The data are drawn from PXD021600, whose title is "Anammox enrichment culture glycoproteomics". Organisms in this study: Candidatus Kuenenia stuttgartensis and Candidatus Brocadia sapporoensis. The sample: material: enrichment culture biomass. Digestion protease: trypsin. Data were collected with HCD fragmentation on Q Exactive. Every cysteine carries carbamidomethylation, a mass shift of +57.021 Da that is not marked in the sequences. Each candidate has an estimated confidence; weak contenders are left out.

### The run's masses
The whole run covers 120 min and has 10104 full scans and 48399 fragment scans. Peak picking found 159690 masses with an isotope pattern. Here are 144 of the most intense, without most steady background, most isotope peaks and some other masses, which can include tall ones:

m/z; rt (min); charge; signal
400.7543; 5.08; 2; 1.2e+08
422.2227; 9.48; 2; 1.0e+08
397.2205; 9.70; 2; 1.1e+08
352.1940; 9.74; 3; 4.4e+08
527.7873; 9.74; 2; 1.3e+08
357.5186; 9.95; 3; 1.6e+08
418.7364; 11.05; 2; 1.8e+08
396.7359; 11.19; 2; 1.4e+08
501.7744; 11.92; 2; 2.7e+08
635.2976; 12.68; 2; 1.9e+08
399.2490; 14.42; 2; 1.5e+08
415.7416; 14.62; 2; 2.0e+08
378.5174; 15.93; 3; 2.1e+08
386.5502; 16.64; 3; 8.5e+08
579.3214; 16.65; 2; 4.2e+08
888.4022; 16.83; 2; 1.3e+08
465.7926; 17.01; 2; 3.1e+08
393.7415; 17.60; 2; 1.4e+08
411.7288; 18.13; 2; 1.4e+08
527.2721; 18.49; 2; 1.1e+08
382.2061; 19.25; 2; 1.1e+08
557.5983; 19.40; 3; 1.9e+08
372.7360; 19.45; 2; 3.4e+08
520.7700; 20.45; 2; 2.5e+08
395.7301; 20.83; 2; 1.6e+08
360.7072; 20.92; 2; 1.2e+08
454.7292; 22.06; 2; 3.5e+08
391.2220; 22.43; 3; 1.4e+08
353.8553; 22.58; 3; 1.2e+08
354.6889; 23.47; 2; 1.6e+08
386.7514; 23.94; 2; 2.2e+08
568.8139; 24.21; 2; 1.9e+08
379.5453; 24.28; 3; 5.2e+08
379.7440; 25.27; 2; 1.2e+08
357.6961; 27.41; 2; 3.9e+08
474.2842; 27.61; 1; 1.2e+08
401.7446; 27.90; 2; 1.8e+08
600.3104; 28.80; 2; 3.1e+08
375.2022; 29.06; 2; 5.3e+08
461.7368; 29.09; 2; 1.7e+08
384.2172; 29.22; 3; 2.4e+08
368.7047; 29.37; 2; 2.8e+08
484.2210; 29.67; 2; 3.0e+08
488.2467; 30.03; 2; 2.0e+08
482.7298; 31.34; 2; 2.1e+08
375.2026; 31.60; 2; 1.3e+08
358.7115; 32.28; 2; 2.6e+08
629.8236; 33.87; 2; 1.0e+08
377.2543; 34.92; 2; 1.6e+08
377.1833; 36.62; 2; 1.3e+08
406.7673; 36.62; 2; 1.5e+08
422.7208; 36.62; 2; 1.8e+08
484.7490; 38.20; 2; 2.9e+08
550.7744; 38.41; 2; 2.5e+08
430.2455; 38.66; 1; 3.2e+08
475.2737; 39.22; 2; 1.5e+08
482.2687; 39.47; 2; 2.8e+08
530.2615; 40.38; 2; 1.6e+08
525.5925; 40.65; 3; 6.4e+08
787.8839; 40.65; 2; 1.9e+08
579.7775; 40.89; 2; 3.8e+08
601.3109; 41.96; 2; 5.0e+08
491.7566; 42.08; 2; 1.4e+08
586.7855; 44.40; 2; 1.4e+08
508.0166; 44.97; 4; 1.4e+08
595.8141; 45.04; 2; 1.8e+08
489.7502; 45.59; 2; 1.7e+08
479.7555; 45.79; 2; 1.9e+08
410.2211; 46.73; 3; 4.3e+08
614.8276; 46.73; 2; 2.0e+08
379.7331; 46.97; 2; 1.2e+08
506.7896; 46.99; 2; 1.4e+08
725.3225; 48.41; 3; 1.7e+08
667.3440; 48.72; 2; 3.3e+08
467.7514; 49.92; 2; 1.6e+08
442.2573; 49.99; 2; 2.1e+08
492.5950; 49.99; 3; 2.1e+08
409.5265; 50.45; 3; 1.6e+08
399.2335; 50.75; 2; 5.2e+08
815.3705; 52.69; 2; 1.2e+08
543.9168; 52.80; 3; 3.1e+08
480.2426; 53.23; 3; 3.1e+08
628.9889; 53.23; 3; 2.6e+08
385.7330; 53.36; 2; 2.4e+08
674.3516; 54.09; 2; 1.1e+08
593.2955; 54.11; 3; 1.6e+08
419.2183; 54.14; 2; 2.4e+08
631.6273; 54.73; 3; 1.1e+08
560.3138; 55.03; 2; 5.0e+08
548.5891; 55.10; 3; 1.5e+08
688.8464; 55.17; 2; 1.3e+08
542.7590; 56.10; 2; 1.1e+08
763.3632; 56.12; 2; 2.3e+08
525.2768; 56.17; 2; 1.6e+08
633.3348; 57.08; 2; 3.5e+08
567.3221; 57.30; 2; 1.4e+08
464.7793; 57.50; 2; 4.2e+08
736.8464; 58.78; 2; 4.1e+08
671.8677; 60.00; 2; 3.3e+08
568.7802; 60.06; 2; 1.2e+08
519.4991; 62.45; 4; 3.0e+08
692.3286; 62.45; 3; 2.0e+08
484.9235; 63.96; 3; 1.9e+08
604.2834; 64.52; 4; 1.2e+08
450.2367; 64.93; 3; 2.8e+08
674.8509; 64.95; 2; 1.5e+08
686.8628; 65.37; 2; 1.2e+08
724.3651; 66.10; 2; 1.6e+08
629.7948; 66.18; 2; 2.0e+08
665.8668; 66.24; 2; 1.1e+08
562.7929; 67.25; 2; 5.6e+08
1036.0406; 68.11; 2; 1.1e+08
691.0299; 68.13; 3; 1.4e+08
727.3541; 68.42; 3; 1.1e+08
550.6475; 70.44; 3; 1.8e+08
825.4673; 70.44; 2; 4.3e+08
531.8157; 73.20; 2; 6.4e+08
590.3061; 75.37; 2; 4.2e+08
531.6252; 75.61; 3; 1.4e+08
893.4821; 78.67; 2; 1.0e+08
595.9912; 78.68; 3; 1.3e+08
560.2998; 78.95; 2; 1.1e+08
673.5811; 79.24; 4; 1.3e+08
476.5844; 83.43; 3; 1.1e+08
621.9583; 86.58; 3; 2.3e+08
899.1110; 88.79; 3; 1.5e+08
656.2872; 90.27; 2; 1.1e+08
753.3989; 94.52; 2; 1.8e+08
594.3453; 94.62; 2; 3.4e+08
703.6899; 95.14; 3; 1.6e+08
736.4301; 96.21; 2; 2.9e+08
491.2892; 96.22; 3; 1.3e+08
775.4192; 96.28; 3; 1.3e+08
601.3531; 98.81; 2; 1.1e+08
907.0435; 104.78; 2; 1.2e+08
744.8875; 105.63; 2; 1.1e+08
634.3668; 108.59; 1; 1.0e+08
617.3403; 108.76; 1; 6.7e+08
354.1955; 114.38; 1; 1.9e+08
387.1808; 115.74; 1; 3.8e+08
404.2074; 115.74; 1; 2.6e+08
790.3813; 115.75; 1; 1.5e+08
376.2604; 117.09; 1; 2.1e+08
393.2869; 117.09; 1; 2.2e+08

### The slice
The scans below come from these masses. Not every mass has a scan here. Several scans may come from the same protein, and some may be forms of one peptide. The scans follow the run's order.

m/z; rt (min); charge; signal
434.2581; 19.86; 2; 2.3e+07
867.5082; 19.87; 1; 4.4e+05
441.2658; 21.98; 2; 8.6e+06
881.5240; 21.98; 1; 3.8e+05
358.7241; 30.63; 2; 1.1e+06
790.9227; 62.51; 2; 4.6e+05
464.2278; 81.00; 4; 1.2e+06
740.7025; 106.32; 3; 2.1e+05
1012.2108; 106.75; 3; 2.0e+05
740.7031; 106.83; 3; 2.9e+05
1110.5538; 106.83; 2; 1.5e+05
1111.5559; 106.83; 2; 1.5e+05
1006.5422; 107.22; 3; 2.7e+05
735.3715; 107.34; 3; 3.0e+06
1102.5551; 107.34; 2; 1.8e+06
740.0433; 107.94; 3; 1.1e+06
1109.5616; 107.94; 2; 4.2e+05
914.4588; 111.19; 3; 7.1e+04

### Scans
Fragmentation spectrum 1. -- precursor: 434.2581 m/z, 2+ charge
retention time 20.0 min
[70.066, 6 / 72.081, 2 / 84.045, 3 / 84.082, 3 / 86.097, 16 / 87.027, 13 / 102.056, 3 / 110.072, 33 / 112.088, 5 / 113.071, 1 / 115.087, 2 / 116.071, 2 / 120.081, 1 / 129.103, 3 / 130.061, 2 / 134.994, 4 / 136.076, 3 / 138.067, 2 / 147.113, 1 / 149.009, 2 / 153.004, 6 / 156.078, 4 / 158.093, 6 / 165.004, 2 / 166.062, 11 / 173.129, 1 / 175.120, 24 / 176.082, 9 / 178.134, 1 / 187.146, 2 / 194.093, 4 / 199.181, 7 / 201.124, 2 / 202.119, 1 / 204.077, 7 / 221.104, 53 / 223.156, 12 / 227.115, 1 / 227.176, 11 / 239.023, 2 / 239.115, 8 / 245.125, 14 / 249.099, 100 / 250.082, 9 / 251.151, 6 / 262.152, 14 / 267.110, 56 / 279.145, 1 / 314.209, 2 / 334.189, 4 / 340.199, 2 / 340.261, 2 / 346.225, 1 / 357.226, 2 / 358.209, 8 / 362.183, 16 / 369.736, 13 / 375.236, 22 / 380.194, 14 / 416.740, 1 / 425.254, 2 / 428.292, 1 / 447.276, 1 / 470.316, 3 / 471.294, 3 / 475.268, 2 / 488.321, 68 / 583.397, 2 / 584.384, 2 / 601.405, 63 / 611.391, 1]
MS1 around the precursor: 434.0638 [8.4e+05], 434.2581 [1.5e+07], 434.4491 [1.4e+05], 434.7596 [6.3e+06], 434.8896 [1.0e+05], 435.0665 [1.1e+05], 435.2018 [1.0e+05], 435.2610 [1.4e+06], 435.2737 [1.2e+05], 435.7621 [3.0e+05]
Match: EHILLSR
Estimated confidence: 0.99
Other possibilities: none close
Protein: Elongation factor Tu (tufA, Q1Q123, Kuenenia stuttgartiensis)
Peak assignments:
  175.12 y1
  262.15 y2
  375.24 y3
  488.32 y4
  601.41 y5
  369.74 y6 2+
  267.11 b2
  380.19 b3
  158.09 y1-NH3
  245.13 y2-NH3
  357.23 y3-H2O
  358.21 y3-NH3
  471.29 y4-NH3
  583.40 y5-H2O
  584.38 y5-NH3
  249.10 b2-H2O
  362.18 b3-H2O
  475.27 b4-H2O
  102.06 a1
  239.12 a2
  425.25 precursor-H2O 2+
  173.13 internal LS-CO
  199.18 internal IL-CO
  201.12 internal LS
  223.16 internal HI-CO
  227.18 internal IL
  251.15 internal HI
  314.21 internal LLS
  340.26 internal ILL
  84.05 imm. E-H2O
  86.10 imm. L/I
  110.07 imm. H
  112.09 imm. R-NH3

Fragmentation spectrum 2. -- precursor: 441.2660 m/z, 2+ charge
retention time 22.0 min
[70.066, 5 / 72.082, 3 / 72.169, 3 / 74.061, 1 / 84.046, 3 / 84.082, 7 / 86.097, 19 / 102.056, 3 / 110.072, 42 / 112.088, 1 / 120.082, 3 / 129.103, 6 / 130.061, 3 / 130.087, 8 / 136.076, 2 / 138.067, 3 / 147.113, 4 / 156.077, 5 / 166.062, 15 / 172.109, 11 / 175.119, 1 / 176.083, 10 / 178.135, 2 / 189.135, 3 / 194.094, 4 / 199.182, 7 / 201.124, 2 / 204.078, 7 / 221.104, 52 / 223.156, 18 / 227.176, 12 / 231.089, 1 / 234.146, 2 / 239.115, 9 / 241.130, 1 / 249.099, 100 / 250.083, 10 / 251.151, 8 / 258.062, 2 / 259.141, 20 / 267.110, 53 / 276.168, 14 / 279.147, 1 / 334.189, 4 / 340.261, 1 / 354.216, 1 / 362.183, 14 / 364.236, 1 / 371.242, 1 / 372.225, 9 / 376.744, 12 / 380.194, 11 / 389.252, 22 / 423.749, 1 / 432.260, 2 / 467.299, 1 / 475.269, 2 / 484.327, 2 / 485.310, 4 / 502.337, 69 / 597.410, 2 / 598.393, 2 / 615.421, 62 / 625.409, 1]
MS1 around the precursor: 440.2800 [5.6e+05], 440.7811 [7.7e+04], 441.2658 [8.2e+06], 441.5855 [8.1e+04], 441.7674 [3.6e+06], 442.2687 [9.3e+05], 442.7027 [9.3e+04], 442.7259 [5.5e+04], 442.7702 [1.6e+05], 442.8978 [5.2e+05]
Relative to scan 1, the neutral mass is about 14.02 Da heavier. The peaks in common include scan 1's b2 and b3. Moved by the same mass: scan 1's y1 to 189.14, y2 to 276.17, y3 to 389.25, y4 to 502.34, y5 to 615.42.
Match: EHILLSR(me)
Estimated confidence: 0.90
Other possibilities: none close
Protein: Elongation factor Tu (tufA, Q1Q123, Kuenenia stuttgartiensis)
Peak assignments:
  189.14 y1
  276.17 y2
  389.25 y3
  502.34 y4
  615.42 y5
  376.74 y6 2+
  267.11 b2
  380.19 b3
  172.11 y1-NH3
  259.14 y2-NH3
  371.24 y3-H2O
  372.23 y3-NH3
  484.33 y4-H2O
  485.31 y4-NH3
  597.41 y5-H2O
  598.39 y5-NH3
  249.10 b2-H2O
  362.18 b3-H2O
  475.27 b4-H2O
  102.06 a1
  239.12 a2
  432.26 precursor-H2O 2+
  199.18 internal IL-CO
  201.12 internal LS
  223.16 internal HI-CO
  227.18 internal IL
  251.15 internal HI
  340.26 internal ILL
  364.24 internal HIL
  84.05 imm. E-H2O
  86.10 imm. L/I
  110.07 imm. H

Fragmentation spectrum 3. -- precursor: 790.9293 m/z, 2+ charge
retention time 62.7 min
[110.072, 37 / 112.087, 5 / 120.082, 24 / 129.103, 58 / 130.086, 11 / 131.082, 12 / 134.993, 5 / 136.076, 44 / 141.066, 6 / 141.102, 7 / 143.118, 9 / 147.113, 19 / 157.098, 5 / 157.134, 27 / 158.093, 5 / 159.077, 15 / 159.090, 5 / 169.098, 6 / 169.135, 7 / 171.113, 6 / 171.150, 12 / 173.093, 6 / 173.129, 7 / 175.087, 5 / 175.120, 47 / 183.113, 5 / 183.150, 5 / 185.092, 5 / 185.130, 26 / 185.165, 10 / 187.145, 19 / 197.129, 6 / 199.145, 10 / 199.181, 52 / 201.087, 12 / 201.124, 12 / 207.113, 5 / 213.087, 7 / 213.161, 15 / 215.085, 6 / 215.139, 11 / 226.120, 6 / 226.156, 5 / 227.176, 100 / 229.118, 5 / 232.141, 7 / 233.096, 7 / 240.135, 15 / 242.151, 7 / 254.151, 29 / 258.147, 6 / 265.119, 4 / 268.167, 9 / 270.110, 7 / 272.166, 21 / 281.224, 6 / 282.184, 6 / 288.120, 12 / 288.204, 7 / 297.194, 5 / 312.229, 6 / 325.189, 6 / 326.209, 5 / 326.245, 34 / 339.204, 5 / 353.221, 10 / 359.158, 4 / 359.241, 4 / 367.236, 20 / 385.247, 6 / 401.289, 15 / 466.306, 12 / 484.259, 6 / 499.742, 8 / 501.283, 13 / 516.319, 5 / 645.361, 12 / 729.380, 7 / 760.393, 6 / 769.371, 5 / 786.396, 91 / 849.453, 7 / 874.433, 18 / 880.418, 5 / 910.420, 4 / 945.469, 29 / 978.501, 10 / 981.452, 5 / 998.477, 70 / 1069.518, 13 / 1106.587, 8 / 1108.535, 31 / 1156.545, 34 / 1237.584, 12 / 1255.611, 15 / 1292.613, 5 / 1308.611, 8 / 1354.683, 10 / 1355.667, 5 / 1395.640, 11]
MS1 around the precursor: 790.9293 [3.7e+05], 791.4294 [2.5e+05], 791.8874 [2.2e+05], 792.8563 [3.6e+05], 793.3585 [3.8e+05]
Match: ILVVSAPDGPMPQTR
Estimated confidence: 0.99
Other possibilities: none close
Protein: Elongation factor Tu (tufA, Q1Q123, Kuenenia stuttgartiensis)
Peak assignments:
  175.12 y1
  501.28 y4
  729.38 y6
  786.40 y7
  998.48 y9
  499.74 y9 2+
  1069.52 y10
  1156.55 y11
  1255.61 y12
  1354.68 y13
  227.18 b2
  326.25 b3
  158.09 y1-NH3
  769.37 y7-NH3
  981.45 y9-NH3
  199.18 a2
  240.14 internal VSA-H2O
  258.15 internal VSA
  270.11 internal PDG
  312.23 internal LVV
  112.09 imm. R-NH3

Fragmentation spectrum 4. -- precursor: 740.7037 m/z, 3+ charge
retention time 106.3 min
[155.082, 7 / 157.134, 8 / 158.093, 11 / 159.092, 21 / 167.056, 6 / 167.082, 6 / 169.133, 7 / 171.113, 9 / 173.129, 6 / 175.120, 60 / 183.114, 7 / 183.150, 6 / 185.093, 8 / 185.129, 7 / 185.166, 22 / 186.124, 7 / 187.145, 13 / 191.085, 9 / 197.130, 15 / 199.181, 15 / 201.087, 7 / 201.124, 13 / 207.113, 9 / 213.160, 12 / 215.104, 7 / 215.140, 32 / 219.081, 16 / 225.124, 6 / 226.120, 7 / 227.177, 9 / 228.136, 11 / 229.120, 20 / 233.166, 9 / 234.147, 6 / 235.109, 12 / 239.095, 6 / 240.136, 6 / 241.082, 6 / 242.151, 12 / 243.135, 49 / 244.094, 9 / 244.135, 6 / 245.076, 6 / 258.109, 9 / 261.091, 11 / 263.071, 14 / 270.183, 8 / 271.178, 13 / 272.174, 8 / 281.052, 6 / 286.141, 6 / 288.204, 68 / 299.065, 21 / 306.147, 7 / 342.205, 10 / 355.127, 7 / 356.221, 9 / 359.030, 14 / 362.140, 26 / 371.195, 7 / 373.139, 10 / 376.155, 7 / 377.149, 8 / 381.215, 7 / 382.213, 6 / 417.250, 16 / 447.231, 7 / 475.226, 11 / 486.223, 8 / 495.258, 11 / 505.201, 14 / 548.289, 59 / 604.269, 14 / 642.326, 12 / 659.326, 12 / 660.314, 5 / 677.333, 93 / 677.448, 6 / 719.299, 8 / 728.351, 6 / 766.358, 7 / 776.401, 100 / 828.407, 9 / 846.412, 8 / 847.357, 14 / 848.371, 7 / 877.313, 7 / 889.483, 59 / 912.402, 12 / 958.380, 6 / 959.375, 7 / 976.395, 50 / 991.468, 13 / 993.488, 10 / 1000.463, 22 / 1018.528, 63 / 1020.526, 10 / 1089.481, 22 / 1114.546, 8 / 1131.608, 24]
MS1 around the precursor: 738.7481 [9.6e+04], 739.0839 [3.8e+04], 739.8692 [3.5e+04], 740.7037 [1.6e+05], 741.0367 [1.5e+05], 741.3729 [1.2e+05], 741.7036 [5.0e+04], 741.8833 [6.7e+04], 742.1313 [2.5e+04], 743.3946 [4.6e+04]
Match: VDM(ox)LEDQELLELVEMEIR
Estimated confidence: 0.99
Other possibilities: none close
Protein: Elongation factor Tu (tufA, Q1Q123, Kuenenia stuttgartiensis)
Peak assignments:
  175.12 y1
  288.20 y2
  417.25 y3
  548.29 y4
  677.33 y5
  776.40 y6
  889.48 y7
  1018.53 y8
  1131.61 y9
  215.10 b2
  362.14 b3
  475.23 b4
  604.27 b5
  719.30 b6
  847.36 b7
  976.40 b8
  1089.48 b9
  158.09 y1-NH3
  271.18 y2-NH3
  659.33 y5-H2O
  912.40 b8-CH4SO
  958.38 b8-H2O
  959.38 b8-NH3
  447.23 a4
  185.17 internal LV-CO
  199.18 internal LL-CO
  201.12 internal VE-CO
  213.16 internal LV
  215.14 internal LE-CO
  225.12 internal LE-H2O
  227.18 internal LL
  229.12 internal VE
  243.14 internal LE
  244.09 internal DQ
  245.08 internal ED
  258.11 internal QE
  261.09 internal EM
  263.07 internal DM(ox)
  342.21 internal ELV
  355.13 internal EDQ-H2O
  356.22 internal ELL
  371.20 internal QEL
  373.14 internal EDQ
  376.16 internal DM(ox)L
  486.22 internal LEDQ
  505.20 internal DM(ox)LE

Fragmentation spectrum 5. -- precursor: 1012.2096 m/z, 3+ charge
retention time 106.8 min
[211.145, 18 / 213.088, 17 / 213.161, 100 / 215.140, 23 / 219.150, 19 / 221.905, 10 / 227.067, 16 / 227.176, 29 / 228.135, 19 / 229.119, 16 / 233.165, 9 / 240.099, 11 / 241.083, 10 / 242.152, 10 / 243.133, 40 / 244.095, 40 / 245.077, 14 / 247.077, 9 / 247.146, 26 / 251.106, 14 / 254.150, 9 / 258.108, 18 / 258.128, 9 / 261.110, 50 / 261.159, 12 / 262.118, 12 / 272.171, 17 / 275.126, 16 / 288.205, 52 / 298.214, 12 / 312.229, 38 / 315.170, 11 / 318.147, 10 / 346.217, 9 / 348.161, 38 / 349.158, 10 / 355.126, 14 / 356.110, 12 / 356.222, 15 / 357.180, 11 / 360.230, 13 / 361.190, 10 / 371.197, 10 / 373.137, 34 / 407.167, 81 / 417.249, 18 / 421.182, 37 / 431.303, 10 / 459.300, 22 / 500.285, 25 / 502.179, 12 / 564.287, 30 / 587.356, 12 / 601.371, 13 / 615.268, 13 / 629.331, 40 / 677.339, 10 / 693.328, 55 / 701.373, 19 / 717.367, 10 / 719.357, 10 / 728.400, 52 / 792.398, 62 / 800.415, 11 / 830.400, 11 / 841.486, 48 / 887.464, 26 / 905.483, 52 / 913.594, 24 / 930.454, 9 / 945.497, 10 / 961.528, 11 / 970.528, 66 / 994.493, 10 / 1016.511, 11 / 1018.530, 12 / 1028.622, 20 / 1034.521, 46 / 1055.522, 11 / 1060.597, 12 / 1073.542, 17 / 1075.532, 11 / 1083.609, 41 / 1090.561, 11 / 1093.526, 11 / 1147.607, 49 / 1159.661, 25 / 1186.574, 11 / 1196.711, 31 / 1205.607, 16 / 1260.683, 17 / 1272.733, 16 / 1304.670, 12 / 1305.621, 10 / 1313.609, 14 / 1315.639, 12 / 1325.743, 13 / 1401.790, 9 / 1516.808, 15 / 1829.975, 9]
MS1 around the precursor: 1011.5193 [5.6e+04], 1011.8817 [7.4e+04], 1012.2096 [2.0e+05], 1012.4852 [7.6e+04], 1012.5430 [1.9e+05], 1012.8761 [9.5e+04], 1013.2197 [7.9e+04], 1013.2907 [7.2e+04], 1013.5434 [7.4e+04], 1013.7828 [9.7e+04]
Match: IVVFLNKVDMLEDQELLELVEM(ox)EIR picked at isotope +1
Estimated confidence: 0.99
Other possibilities: none close
Protein: Elongation factor Tu (tufA, Q1Q123, Kuenenia stuttgartiensis)
Peak assignments:
  288.21 y2
  417.25 y3
  564.29 y4
  693.33 y5
  792.40 y6
  905.48 y7
  1034.52 y8
  1147.61 y9
  1260.68 y10
  213.16 b2
  312.23 b3
  459.30 b4
  913.59 b8
  1028.62 b9
  1159.66 b10
  1272.73 b11
  1401.79 b12
  1516.81 b13
  887.46 b15 2+
  500.29 y4-CH4SO
  629.33 y5-CH4SO
  728.40 y6-CH4SO
  841.49 y7-CH4SO
  970.53 y8-CH4SO
  1016.51 y8-H2O
  1083.61 y9-CH4SO
  1325.74 y11-CH4SO
  994.49 y16-H2O 2+
  431.30 a4
  346.22 internal VVF
  355.13 internal EDQ-H2O
  356.22 internal ELL
  360.23 internal VFL
  371.20 internal QEL
  373.14 internal EDQ
  502.18 internal EDQE

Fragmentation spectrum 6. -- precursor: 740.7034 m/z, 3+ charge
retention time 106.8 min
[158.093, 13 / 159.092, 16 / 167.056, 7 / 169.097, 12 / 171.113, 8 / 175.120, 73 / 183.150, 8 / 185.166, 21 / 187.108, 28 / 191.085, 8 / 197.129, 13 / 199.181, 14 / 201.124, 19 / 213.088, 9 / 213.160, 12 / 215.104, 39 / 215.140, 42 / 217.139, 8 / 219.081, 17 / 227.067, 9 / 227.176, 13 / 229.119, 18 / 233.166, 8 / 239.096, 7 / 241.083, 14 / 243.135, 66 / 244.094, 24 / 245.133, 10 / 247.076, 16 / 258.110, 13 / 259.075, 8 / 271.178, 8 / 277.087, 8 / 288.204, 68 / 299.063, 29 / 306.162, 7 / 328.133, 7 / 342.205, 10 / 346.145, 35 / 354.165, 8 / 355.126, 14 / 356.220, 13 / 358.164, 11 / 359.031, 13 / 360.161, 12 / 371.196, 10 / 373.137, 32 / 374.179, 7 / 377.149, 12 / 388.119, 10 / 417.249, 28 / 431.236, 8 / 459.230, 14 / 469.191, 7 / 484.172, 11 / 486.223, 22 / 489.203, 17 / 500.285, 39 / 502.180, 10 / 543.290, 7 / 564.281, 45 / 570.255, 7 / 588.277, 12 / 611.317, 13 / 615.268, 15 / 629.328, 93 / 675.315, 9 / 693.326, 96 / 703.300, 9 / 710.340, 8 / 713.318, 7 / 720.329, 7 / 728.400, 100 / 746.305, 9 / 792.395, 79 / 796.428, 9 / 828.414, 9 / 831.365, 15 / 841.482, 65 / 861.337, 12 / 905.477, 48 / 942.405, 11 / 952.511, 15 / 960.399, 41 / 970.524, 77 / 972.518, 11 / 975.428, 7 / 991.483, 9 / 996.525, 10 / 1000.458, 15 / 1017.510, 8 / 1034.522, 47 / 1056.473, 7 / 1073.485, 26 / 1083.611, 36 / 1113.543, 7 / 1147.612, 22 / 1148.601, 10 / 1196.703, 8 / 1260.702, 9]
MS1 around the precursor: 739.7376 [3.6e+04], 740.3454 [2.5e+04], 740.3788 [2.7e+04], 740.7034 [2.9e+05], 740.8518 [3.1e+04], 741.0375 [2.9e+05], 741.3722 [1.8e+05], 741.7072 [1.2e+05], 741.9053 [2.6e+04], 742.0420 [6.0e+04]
Same precursor as scan 4 and at about the same time. A modification may sit on another residue here, which would move the fragments between the two sites. Recurring here: scan 4's b2, y1, y2 and y3.
Match: VDMLEDQELLELVEM(ox)EIR
Estimated confidence: 0.99
Other possibilities: none close
Protein: Elongation factor Tu (tufA, Q1Q123, Kuenenia stuttgartiensis)
Peak assignments:
  175.12 y1
  288.20 y2
  417.25 y3
  564.28 y4
  693.33 y5
  792.40 y6
  905.48 y7
  1034.52 y8
  1147.61 y9
  1260.70 y10
  215.10 b2
  346.15 b3
  459.23 b4
  588.28 b5
  703.30 b6
  831.37 b7
  960.40 b8
  1073.49 b9
  158.09 y1-NH3
  271.18 y2-NH3
  500.29 y4-CH4SO
  629.33 y5-CH4SO
  675.32 y5-H2O
  728.40 y6-CH4SO
  841.48 y7-CH4SO
  970.52 y8-CH4SO
  1083.61 y9-CH4SO
  328.13 b3-H2O
  570.26 b5-H2O
  187.11 a2
  431.24 a4
  342.21 internal ELV
  355.13 internal EDQ-H2O
  356.22 internal ELL
  358.16 internal LED
  360.16 internal DML
  371.20 internal QEL
  373.14 internal EDQ
  374.18 internal MLE
  486.22 internal LEDQ
  489.20 internal DMLE
  502.18 internal EDQE

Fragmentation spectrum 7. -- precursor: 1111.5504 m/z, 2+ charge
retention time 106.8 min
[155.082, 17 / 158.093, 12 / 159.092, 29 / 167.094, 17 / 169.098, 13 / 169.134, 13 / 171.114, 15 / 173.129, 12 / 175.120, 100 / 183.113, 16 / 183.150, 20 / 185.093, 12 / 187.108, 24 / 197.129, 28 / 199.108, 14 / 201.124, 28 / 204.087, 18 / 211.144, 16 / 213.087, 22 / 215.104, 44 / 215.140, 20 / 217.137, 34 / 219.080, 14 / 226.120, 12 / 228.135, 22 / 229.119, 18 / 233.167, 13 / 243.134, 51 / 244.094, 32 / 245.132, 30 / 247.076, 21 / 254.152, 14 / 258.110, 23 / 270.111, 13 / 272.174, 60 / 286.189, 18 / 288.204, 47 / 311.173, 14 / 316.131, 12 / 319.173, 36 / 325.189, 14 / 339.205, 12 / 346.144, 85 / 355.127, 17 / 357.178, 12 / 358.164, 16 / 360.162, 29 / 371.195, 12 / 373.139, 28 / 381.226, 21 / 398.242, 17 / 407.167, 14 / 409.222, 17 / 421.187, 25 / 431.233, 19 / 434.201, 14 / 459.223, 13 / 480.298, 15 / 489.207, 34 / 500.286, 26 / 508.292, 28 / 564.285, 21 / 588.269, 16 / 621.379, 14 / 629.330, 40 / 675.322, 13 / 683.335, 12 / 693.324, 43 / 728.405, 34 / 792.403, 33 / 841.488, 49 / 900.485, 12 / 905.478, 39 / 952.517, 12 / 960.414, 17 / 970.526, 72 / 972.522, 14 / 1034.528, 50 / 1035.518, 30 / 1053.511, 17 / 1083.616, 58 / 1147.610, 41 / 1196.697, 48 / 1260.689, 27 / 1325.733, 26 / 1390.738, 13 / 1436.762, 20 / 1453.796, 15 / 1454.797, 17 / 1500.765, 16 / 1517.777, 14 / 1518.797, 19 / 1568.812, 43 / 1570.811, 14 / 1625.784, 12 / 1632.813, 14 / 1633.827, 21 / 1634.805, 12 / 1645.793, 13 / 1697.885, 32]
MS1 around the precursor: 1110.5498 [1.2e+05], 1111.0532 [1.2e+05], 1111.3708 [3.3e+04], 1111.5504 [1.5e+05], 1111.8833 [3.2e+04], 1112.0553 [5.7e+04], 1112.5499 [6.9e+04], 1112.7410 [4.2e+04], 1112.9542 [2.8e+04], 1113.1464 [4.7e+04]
Match: VDMLEDQELLELVEM(ox)EIR picked at isotope +2
Estimated confidence: 0.99
Other possibilities: none close
Protein: Elongation factor Tu (tufA, Q1Q123, Kuenenia stuttgartiensis)
Peak assignments:
  175.12 y1
  288.20 y2
  564.29 y4
  693.32 y5
  792.40 y6
  905.48 y7
  1034.53 y8
  1147.61 y9
  1260.69 y10
  1517.78 y12
  1632.81 y13
  215.10 b2
  346.14 b3
  459.22 b4
  588.27 b5
  960.41 b8
  158.09 y1-NH3
  500.29 y4-CH4SO
  629.33 y5-CH4SO
  675.32 y5-H2O
  970.53 y8-CH4SO
  1196.70 y10-CH4SO
  1325.73 y11-CH4SO
  1453.80 y12-CH4SO
  1500.77 y12-NH3
  1568.81 y13-CH4SO
  187.11 a2
  431.23 a4
  355.13 internal EDQ-H2O
  358.16 internal LED
  360.16 internal DML
  371.20 internal QEL
  373.14 internal EDQ
  1454.80 y12-CH4SO M+1
  1633.83 y13 M+1

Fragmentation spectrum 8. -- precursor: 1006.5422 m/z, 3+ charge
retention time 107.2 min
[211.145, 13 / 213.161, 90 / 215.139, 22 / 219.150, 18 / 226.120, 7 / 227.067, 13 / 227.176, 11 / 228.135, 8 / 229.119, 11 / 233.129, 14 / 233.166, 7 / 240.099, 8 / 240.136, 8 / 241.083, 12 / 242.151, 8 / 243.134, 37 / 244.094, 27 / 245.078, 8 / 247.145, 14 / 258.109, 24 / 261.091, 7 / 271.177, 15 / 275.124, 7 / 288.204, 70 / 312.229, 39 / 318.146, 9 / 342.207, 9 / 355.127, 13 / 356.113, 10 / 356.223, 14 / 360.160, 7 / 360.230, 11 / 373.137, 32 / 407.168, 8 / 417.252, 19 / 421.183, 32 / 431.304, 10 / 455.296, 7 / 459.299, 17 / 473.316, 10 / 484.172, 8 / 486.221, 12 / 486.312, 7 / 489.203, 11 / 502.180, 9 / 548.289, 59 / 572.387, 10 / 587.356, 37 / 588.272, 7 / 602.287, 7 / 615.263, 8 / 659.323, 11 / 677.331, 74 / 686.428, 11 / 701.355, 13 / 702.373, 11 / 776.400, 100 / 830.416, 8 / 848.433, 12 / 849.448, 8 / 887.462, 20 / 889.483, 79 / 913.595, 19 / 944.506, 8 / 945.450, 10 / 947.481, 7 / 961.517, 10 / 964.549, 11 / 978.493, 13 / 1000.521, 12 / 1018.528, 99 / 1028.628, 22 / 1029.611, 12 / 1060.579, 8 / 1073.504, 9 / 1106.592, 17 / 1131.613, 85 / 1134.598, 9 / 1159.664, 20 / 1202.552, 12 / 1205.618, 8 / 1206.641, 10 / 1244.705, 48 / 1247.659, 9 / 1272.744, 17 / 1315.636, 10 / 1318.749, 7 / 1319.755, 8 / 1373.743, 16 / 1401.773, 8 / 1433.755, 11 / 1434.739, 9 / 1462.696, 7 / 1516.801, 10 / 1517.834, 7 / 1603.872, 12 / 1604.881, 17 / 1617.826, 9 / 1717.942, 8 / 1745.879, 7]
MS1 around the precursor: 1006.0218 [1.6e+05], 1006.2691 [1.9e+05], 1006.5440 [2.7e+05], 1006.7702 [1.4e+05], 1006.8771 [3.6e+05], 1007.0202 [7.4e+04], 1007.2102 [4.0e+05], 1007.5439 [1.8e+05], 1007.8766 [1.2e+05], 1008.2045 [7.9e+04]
Relative to scan 4, the neutral mass is about 797.52 Da heavier. The peaks in common include scan 4's y2, y3, y4, y5, y6, y7, y8 and y9. Shifted by that mass: scan 4's b3 to 1159.66 (b10 here), b4 to 1272.74 (b11 here).
Match: IVVFLNKVDMLEDQELLELVEMEIR
Estimated confidence: 0.99
Other possibilities: none close
Protein: Elongation factor Tu (tufA, Q1Q123, Kuenenia stuttgartiensis)
Peak assignments:
  288.20 y2
  417.25 y3
  548.29 y4
  677.33 y5
  776.40 y6
  889.48 y7
  1018.53 y8
  1131.61 y9
  1244.71 y10
  1373.74 y11
  1745.88 y14
  213.16 b2
  312.23 b3
  459.30 b4
  572.39 b5
  686.43 b6
  913.60 b8
  1028.63 b9
  1159.66 b10
  1272.74 b11
  887.46 b15 2+
  271.18 y2-NH3
  659.32 y5-H2O
  431.30 a4
  215.14 internal LE-CO
  227.07 internal ED-H2O
  227.18 internal LL
  228.14 internal LN
  229.12 internal VE
  240.10 internal QE-H2O
  243.13 internal LE
  244.09 internal DQ
  245.08 internal ED
  258.11 internal QE
  261.09 internal EM
  342.21 internal ELV
  355.13 internal EDQ-H2O
  360.16 internal DML
  360.23 internal VFL
  373.14 internal EDQ
  486.22 internal LEDQ
  489.20 internal DMLE
  502.18 internal EDQE
Likely co-fragmented peptide: VFNISALEAGEDPYGVESNTPIIGLDLVKEFDTPTLR/4 at m/z 1005.77, with b2 247.15, y5 587.36, y7 849.45, y8 978.49, y9 1106.59, y11 1318.75, y14 1603.87

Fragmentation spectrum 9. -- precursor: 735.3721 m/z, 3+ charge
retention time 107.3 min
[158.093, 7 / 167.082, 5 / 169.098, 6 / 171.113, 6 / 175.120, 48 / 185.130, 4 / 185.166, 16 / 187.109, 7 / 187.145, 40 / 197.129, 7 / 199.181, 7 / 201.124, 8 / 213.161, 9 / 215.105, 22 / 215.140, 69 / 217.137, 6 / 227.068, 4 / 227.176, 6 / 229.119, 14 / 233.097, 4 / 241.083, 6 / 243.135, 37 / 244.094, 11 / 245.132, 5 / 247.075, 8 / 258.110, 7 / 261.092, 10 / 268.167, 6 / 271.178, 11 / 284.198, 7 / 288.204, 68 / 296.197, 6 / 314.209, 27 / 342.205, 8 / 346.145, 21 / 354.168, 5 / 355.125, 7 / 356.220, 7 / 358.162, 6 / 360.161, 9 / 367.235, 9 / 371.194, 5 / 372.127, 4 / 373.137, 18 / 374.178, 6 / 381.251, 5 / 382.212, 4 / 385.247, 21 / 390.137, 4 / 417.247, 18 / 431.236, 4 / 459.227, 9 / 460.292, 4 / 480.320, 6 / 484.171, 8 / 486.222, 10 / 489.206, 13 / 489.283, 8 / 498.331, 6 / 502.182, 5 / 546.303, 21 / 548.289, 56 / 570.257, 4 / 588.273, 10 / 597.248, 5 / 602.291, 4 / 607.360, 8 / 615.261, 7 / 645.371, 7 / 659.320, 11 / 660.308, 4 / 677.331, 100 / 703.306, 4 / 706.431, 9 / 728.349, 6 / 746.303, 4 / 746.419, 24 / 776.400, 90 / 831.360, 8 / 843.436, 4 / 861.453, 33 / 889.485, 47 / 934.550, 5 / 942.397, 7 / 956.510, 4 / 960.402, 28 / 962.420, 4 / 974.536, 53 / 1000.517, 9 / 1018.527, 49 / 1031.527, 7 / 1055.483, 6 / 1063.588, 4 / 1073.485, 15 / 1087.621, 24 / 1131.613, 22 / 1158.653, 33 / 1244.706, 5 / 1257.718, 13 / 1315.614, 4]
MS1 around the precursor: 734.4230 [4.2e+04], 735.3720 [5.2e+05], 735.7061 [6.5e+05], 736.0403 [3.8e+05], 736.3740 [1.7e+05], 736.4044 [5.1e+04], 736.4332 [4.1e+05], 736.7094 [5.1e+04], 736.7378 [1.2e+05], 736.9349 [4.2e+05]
Compared with scan 6, this peptide measures about 15.99 Da lighter. Shared peaks include scan 6's b5, b6, b7, b8, b9, y1, y2 and y3. Moved by the same mass: scan 6's y4 to 548.29, y5 to 677.33, y6 to 776.40, y7 to 889.49, y8 to 1018.53.
Match: VDMLEDQELLELVEMEIR
Estimated confidence: 0.99
Other possibilities: none close
Protein: Elongation factor Tu (tufA, Q1Q123, Kuenenia stuttgartiensis)
Peak assignments:
  175.12 y1
  288.20 y2
  417.25 y3
  548.29 y4
  677.33 y5
  776.40 y6
  889.49 y7
  1018.53 y8
  1131.61 y9
  1244.71 y10
  215.11 b2
  346.15 b3
  459.23 b4
  588.27 b5
  703.31 b6
  831.36 b7
  960.40 b8
  1073.49 b9
  1315.61 b11
  158.09 y1-NH3
  271.18 y2-NH3
  659.32 y5-H2O
  660.31 y5-NH3
  1000.52 y8-H2O
  570.26 b5-H2O
  942.40 b8-H2O
  1055.48 b9-H2O
  187.11 a2
  431.24 a4
  185.17 internal LV-CO
  199.18 internal LL-CO
  201.12 internal VE-CO
  213.16 internal LV
  215.14 internal LE-CO
  217.14 internal ML-CO
  227.18 internal LL
  229.12 internal VE
  233.10 internal EM-CO
  243.14 internal LE
  244.09 internal DQ
  245.13 internal ML
  247.08 internal DM
  258.11 internal QE
  261.09 internal EM
  342.21 internal ELV
  355.13 internal EDQ-H2O
  356.22 internal ELL
  358.16 internal LED
  360.16 internal DML
  371.19 internal QEL
  372.13 internal EME-H2O
  373.14 internal EDQ
  374.18 internal MLE
  390.14 internal EME
  486.22 internal LEDQ
  489.21 internal DMLE
  502.18 internal EDQE

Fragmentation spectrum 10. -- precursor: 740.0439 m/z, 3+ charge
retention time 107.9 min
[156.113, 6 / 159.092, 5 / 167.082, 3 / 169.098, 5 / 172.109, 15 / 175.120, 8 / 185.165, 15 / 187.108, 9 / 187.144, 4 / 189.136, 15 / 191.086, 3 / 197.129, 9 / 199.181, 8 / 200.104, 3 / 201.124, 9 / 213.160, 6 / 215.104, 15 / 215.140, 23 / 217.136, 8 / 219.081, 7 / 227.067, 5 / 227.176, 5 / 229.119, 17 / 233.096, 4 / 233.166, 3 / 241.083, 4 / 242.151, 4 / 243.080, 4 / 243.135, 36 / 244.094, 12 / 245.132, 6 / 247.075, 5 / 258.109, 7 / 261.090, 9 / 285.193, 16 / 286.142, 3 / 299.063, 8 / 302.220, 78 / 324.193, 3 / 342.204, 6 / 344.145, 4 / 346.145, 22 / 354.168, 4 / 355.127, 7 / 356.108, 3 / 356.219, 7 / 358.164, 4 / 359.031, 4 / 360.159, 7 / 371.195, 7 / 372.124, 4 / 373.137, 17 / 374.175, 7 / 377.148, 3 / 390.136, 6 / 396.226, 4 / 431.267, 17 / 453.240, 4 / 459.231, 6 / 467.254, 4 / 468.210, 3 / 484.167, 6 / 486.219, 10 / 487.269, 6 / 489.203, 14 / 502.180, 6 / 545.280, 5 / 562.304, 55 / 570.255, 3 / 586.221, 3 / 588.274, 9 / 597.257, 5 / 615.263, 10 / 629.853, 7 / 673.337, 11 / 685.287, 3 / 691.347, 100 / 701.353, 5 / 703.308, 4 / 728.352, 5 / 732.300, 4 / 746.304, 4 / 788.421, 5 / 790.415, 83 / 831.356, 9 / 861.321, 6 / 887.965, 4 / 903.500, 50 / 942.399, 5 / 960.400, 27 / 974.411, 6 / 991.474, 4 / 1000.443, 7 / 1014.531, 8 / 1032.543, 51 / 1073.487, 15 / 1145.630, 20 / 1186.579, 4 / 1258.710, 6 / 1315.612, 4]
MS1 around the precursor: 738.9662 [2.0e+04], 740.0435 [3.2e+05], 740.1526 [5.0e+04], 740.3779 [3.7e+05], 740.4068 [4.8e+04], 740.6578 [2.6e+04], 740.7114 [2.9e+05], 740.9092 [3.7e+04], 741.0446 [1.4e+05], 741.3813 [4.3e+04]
Compared with scan 9, this peptide measures about 14.02 Da heavier. Shared peaks include that scan's b3, b4, b5, b6, b7, b8, b9 and b11. Shifted by that mass: that scan's y1 to 189.14, y2 to 302.22, y3 to 431.27, y4 to 562.30, y5 to 691.35.
Match: VDMLEDQELLELVEMEIR(me)
Estimated confidence: 0.90
Other possibilities: none close
Protein: Elongation factor Tu (tufA, Q1Q123, Kuenenia stuttgartiensis)
Peak assignments:
  189.14 y1
  302.22 y2
  431.27 y3
  562.30 y4
  691.35 y5
  790.42 y6
  903.50 y7
  1032.54 y8
  1145.63 y9
  1258.71 y10
  629.85 y10 2+
  215.10 b2
  346.15 b3
  459.23 b4
  588.27 b5
  703.31 b6
  831.36 b7
  960.40 b8
  1073.49 b9
  1186.58 b10
  1315.61 b11
  172.11 y1-NH3
  285.19 y2-NH3
  545.28 y4-NH3
  673.34 y5-H2O
  1014.53 y8-H2O
  570.26 b5-H2O
  685.29 b6-H2O
  942.40 b8-H2O
  187.11 a2
  185.17 internal LV-CO
  199.18 internal LL-CO
  201.12 internal VE-CO
  213.16 internal LV
  215.14 internal LE-CO
  217.14 internal ML-CO
  219.08 internal DM-CO
  227.18 internal LL
  229.12 internal VE
  233.10 internal EM-CO
  243.08 internal EM-H2O
  243.14 internal LE
  244.09 internal DQ
  245.13 internal ML
  247.08 internal DM
  258.11 internal QE
  261.09 internal EM
  324.19 internal ELV-H2O
  342.20 internal ELV
  355.13 internal EDQ-H2O
  356.22 internal ELL
  358.16 internal LED
  360.16 internal DML
  371.20 internal QEL
  372.12 internal EME-H2O
  373.14 internal EDQ
  374.18 internal MLE
  390.14 internal EME
  486.22 internal LEDQ
  489.20 internal DMLE
  502.18 internal EDQE

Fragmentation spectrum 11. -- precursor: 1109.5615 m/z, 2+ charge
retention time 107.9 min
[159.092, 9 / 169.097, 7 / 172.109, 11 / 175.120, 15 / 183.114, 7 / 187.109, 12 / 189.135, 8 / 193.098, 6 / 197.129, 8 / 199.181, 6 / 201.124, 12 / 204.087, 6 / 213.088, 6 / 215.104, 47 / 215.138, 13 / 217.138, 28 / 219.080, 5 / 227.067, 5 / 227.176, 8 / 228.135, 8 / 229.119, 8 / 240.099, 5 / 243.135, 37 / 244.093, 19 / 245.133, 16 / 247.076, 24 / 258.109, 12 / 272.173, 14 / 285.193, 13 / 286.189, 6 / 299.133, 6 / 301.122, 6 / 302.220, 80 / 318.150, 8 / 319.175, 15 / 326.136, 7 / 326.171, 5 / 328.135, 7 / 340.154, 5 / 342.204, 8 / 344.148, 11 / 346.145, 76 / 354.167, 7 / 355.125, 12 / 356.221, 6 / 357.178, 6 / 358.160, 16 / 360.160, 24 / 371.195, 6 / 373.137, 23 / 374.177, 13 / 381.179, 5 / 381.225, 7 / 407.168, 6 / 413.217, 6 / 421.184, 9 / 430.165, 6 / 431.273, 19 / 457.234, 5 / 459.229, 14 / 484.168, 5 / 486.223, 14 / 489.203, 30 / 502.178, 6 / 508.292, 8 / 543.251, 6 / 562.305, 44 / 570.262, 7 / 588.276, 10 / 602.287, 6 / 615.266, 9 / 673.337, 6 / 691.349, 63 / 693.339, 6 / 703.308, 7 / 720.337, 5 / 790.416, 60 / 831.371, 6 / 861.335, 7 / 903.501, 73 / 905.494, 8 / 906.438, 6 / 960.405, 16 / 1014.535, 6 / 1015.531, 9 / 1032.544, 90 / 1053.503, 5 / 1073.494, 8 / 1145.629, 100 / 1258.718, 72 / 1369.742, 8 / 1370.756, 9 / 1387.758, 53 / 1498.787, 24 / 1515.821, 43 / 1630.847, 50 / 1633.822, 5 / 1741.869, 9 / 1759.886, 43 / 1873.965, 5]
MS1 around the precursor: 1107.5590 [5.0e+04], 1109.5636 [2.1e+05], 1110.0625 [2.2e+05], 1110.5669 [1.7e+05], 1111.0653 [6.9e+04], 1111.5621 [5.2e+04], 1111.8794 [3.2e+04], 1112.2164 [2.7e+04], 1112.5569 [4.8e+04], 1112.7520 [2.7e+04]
Same neutral mass as scan 10, at another charge and at about the same time. Shared peaks include scan 10's y2, y4, y5, y6, y7, y8, y9 and y10.
Match: VDMLEDQELLELVEMEIR(me)
Estimated confidence: 0.80
Other possibilities: VDMLEDQELLELVEME(me)IR, 0.05; something unlisted, 0.15
Protein: Elongation factor Tu (tufA, Q1Q123, Kuenenia stuttgartiensis)
Peak assignments under the best match:
  189.14 y1
  302.22 y2
  562.31 y4
  691.35 y5
  790.42 y6
  903.50 y7
  1032.54 y8
  1145.63 y9
  1258.72 y10
  1387.76 y11
  1515.82 y12
  1630.85 y13
  1759.89 y14
  215.10 b2
  346.15 b3
  459.23 b4
  588.28 b5
  703.31 b6
  960.41 b8
  1073.49 b9
  172.11 y1-NH3
  285.19 y2-NH3
  673.34 y5-H2O
  1014.54 y8-H2O
  1369.74 y11-H2O
  1498.79 y12-NH3
  1741.87 y14-H2O
  328.14 b3-H2O
  570.26 b5-H2O
  187.11 a2
  318.15 a3
  199.18 internal LL-CO
  201.12 internal VE-CO
  215.14 internal LE-CO
  217.14 internal ML-CO
  219.08 internal DM-CO
  227.18 internal LL
  229.12 internal VE
  240.10 internal QE-H2O
  243.14 internal LE
  244.09 internal DQ
  245.13 internal ML
  247.08 internal DM
  258.11 internal QE
  340.15 internal LED-H2O
  342.20 internal ELV
  355.13 internal EDQ-H2O
  356.22 internal ELL
  358.16 internal LED
  360.16 internal DML
  371.20 internal QEL
  373.14 internal EDQ
  374.18 internal MLE
  486.22 internal LEDQ
  489.20 internal DMLE
  502.18 internal EDQE
  1370.76 y11-H2O M+1

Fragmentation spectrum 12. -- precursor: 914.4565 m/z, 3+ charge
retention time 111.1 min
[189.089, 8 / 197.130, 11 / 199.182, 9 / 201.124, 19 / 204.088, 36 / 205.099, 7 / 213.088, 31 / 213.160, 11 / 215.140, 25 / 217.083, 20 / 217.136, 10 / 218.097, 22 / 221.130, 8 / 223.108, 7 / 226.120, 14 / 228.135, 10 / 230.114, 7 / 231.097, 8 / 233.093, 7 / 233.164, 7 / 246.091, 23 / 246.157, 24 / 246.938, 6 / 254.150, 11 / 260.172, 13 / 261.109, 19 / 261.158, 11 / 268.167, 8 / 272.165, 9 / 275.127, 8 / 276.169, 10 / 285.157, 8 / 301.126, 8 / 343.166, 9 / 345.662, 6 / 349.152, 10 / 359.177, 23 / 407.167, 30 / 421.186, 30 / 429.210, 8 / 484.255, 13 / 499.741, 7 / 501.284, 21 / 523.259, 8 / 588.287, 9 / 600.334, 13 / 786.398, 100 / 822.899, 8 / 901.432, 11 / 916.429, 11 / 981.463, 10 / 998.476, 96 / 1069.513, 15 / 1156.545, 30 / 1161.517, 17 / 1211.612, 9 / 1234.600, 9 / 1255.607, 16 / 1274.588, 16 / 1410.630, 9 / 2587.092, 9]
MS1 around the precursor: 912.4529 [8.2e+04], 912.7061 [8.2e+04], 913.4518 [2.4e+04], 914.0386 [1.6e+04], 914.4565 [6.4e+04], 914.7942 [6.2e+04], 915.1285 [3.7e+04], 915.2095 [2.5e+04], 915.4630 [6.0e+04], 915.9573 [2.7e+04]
Against scan 3, the neutral mass is about 1160.50 Da heavier. Recurring here: scan 3's y4, y7, y9, y9 2+, y10, y11 and y12.
Match: NMITGAAQMDGAILVVSAPDGPMPQTR
Estimated confidence: 0.99
Other possibilities: none close
Protein: Elongation factor Tu (tufA, Q1Q123, Kuenenia stuttgartiensis)
Peak assignments:
  276.17 y2
  501.28 y4
  786.40 y7
  901.43 y8
  998.48 y9
  499.74 y9 2+
  1069.51 y10
  1156.55 y11
  1255.61 y12
  246.09 b2
  359.18 b3
  588.29 b6
  1161.52 b12
  1274.59 b13
  484.26 y4-NH3
  981.46 y9-NH3
  218.10 a2
  197.13 internal IT-H2O
  213.09 internal PD
  213.16 internal LV
  215.14 internal IT
  226.12 internal PQ
  230.11 internal QT

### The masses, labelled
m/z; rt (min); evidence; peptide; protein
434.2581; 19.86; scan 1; EHILLSR; tufA
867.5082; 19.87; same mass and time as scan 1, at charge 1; EHILLSR; tufA
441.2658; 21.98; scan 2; EHILLSR(me); tufA
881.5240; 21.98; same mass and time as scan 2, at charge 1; EHILLSR(me); tufA
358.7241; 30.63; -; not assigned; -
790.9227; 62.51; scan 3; ILVVSAPDGPMPQTR; tufA
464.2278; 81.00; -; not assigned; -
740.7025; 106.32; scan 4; VDM(ox)LEDQELLELVEMEIR; tufA
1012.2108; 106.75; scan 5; IVVFLNKVDMLEDQELLELVEM(ox)EIR picked at isotope +1; tufA
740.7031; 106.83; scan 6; VDMLEDQELLELVEM(ox)EIR; tufA
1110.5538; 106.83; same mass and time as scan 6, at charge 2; VDMLEDQELLELVEM(ox)EIR; tufA
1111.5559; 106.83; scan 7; VDMLEDQELLELVEM(ox)EIR picked at isotope +2; tufA
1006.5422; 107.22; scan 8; IVVFLNKVDMLEDQELLELVEMEIR; tufA
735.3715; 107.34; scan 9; VDMLEDQELLELVEMEIR; tufA
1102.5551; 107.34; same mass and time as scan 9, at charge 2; VDMLEDQELLELVEMEIR; tufA
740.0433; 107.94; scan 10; VDMLEDQELLELVEMEIR(me); tufA
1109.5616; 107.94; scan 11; VDMLEDQELLELVEMEIR(me) (site uncertain); tufA
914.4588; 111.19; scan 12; NMITGAAQMDGAILVVSAPDGPMPQTR; tufA

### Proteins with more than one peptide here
- Scans 1, 2, 3, 4, 5, 6, 7, 8, 9, 10, 11 and 12: 5 peptides of Elongation factor Tu (tufA, Q1Q123, Kuenenia stuttgartiensis). These scans cover residues 91-124 and 131-155 of its 400 residues.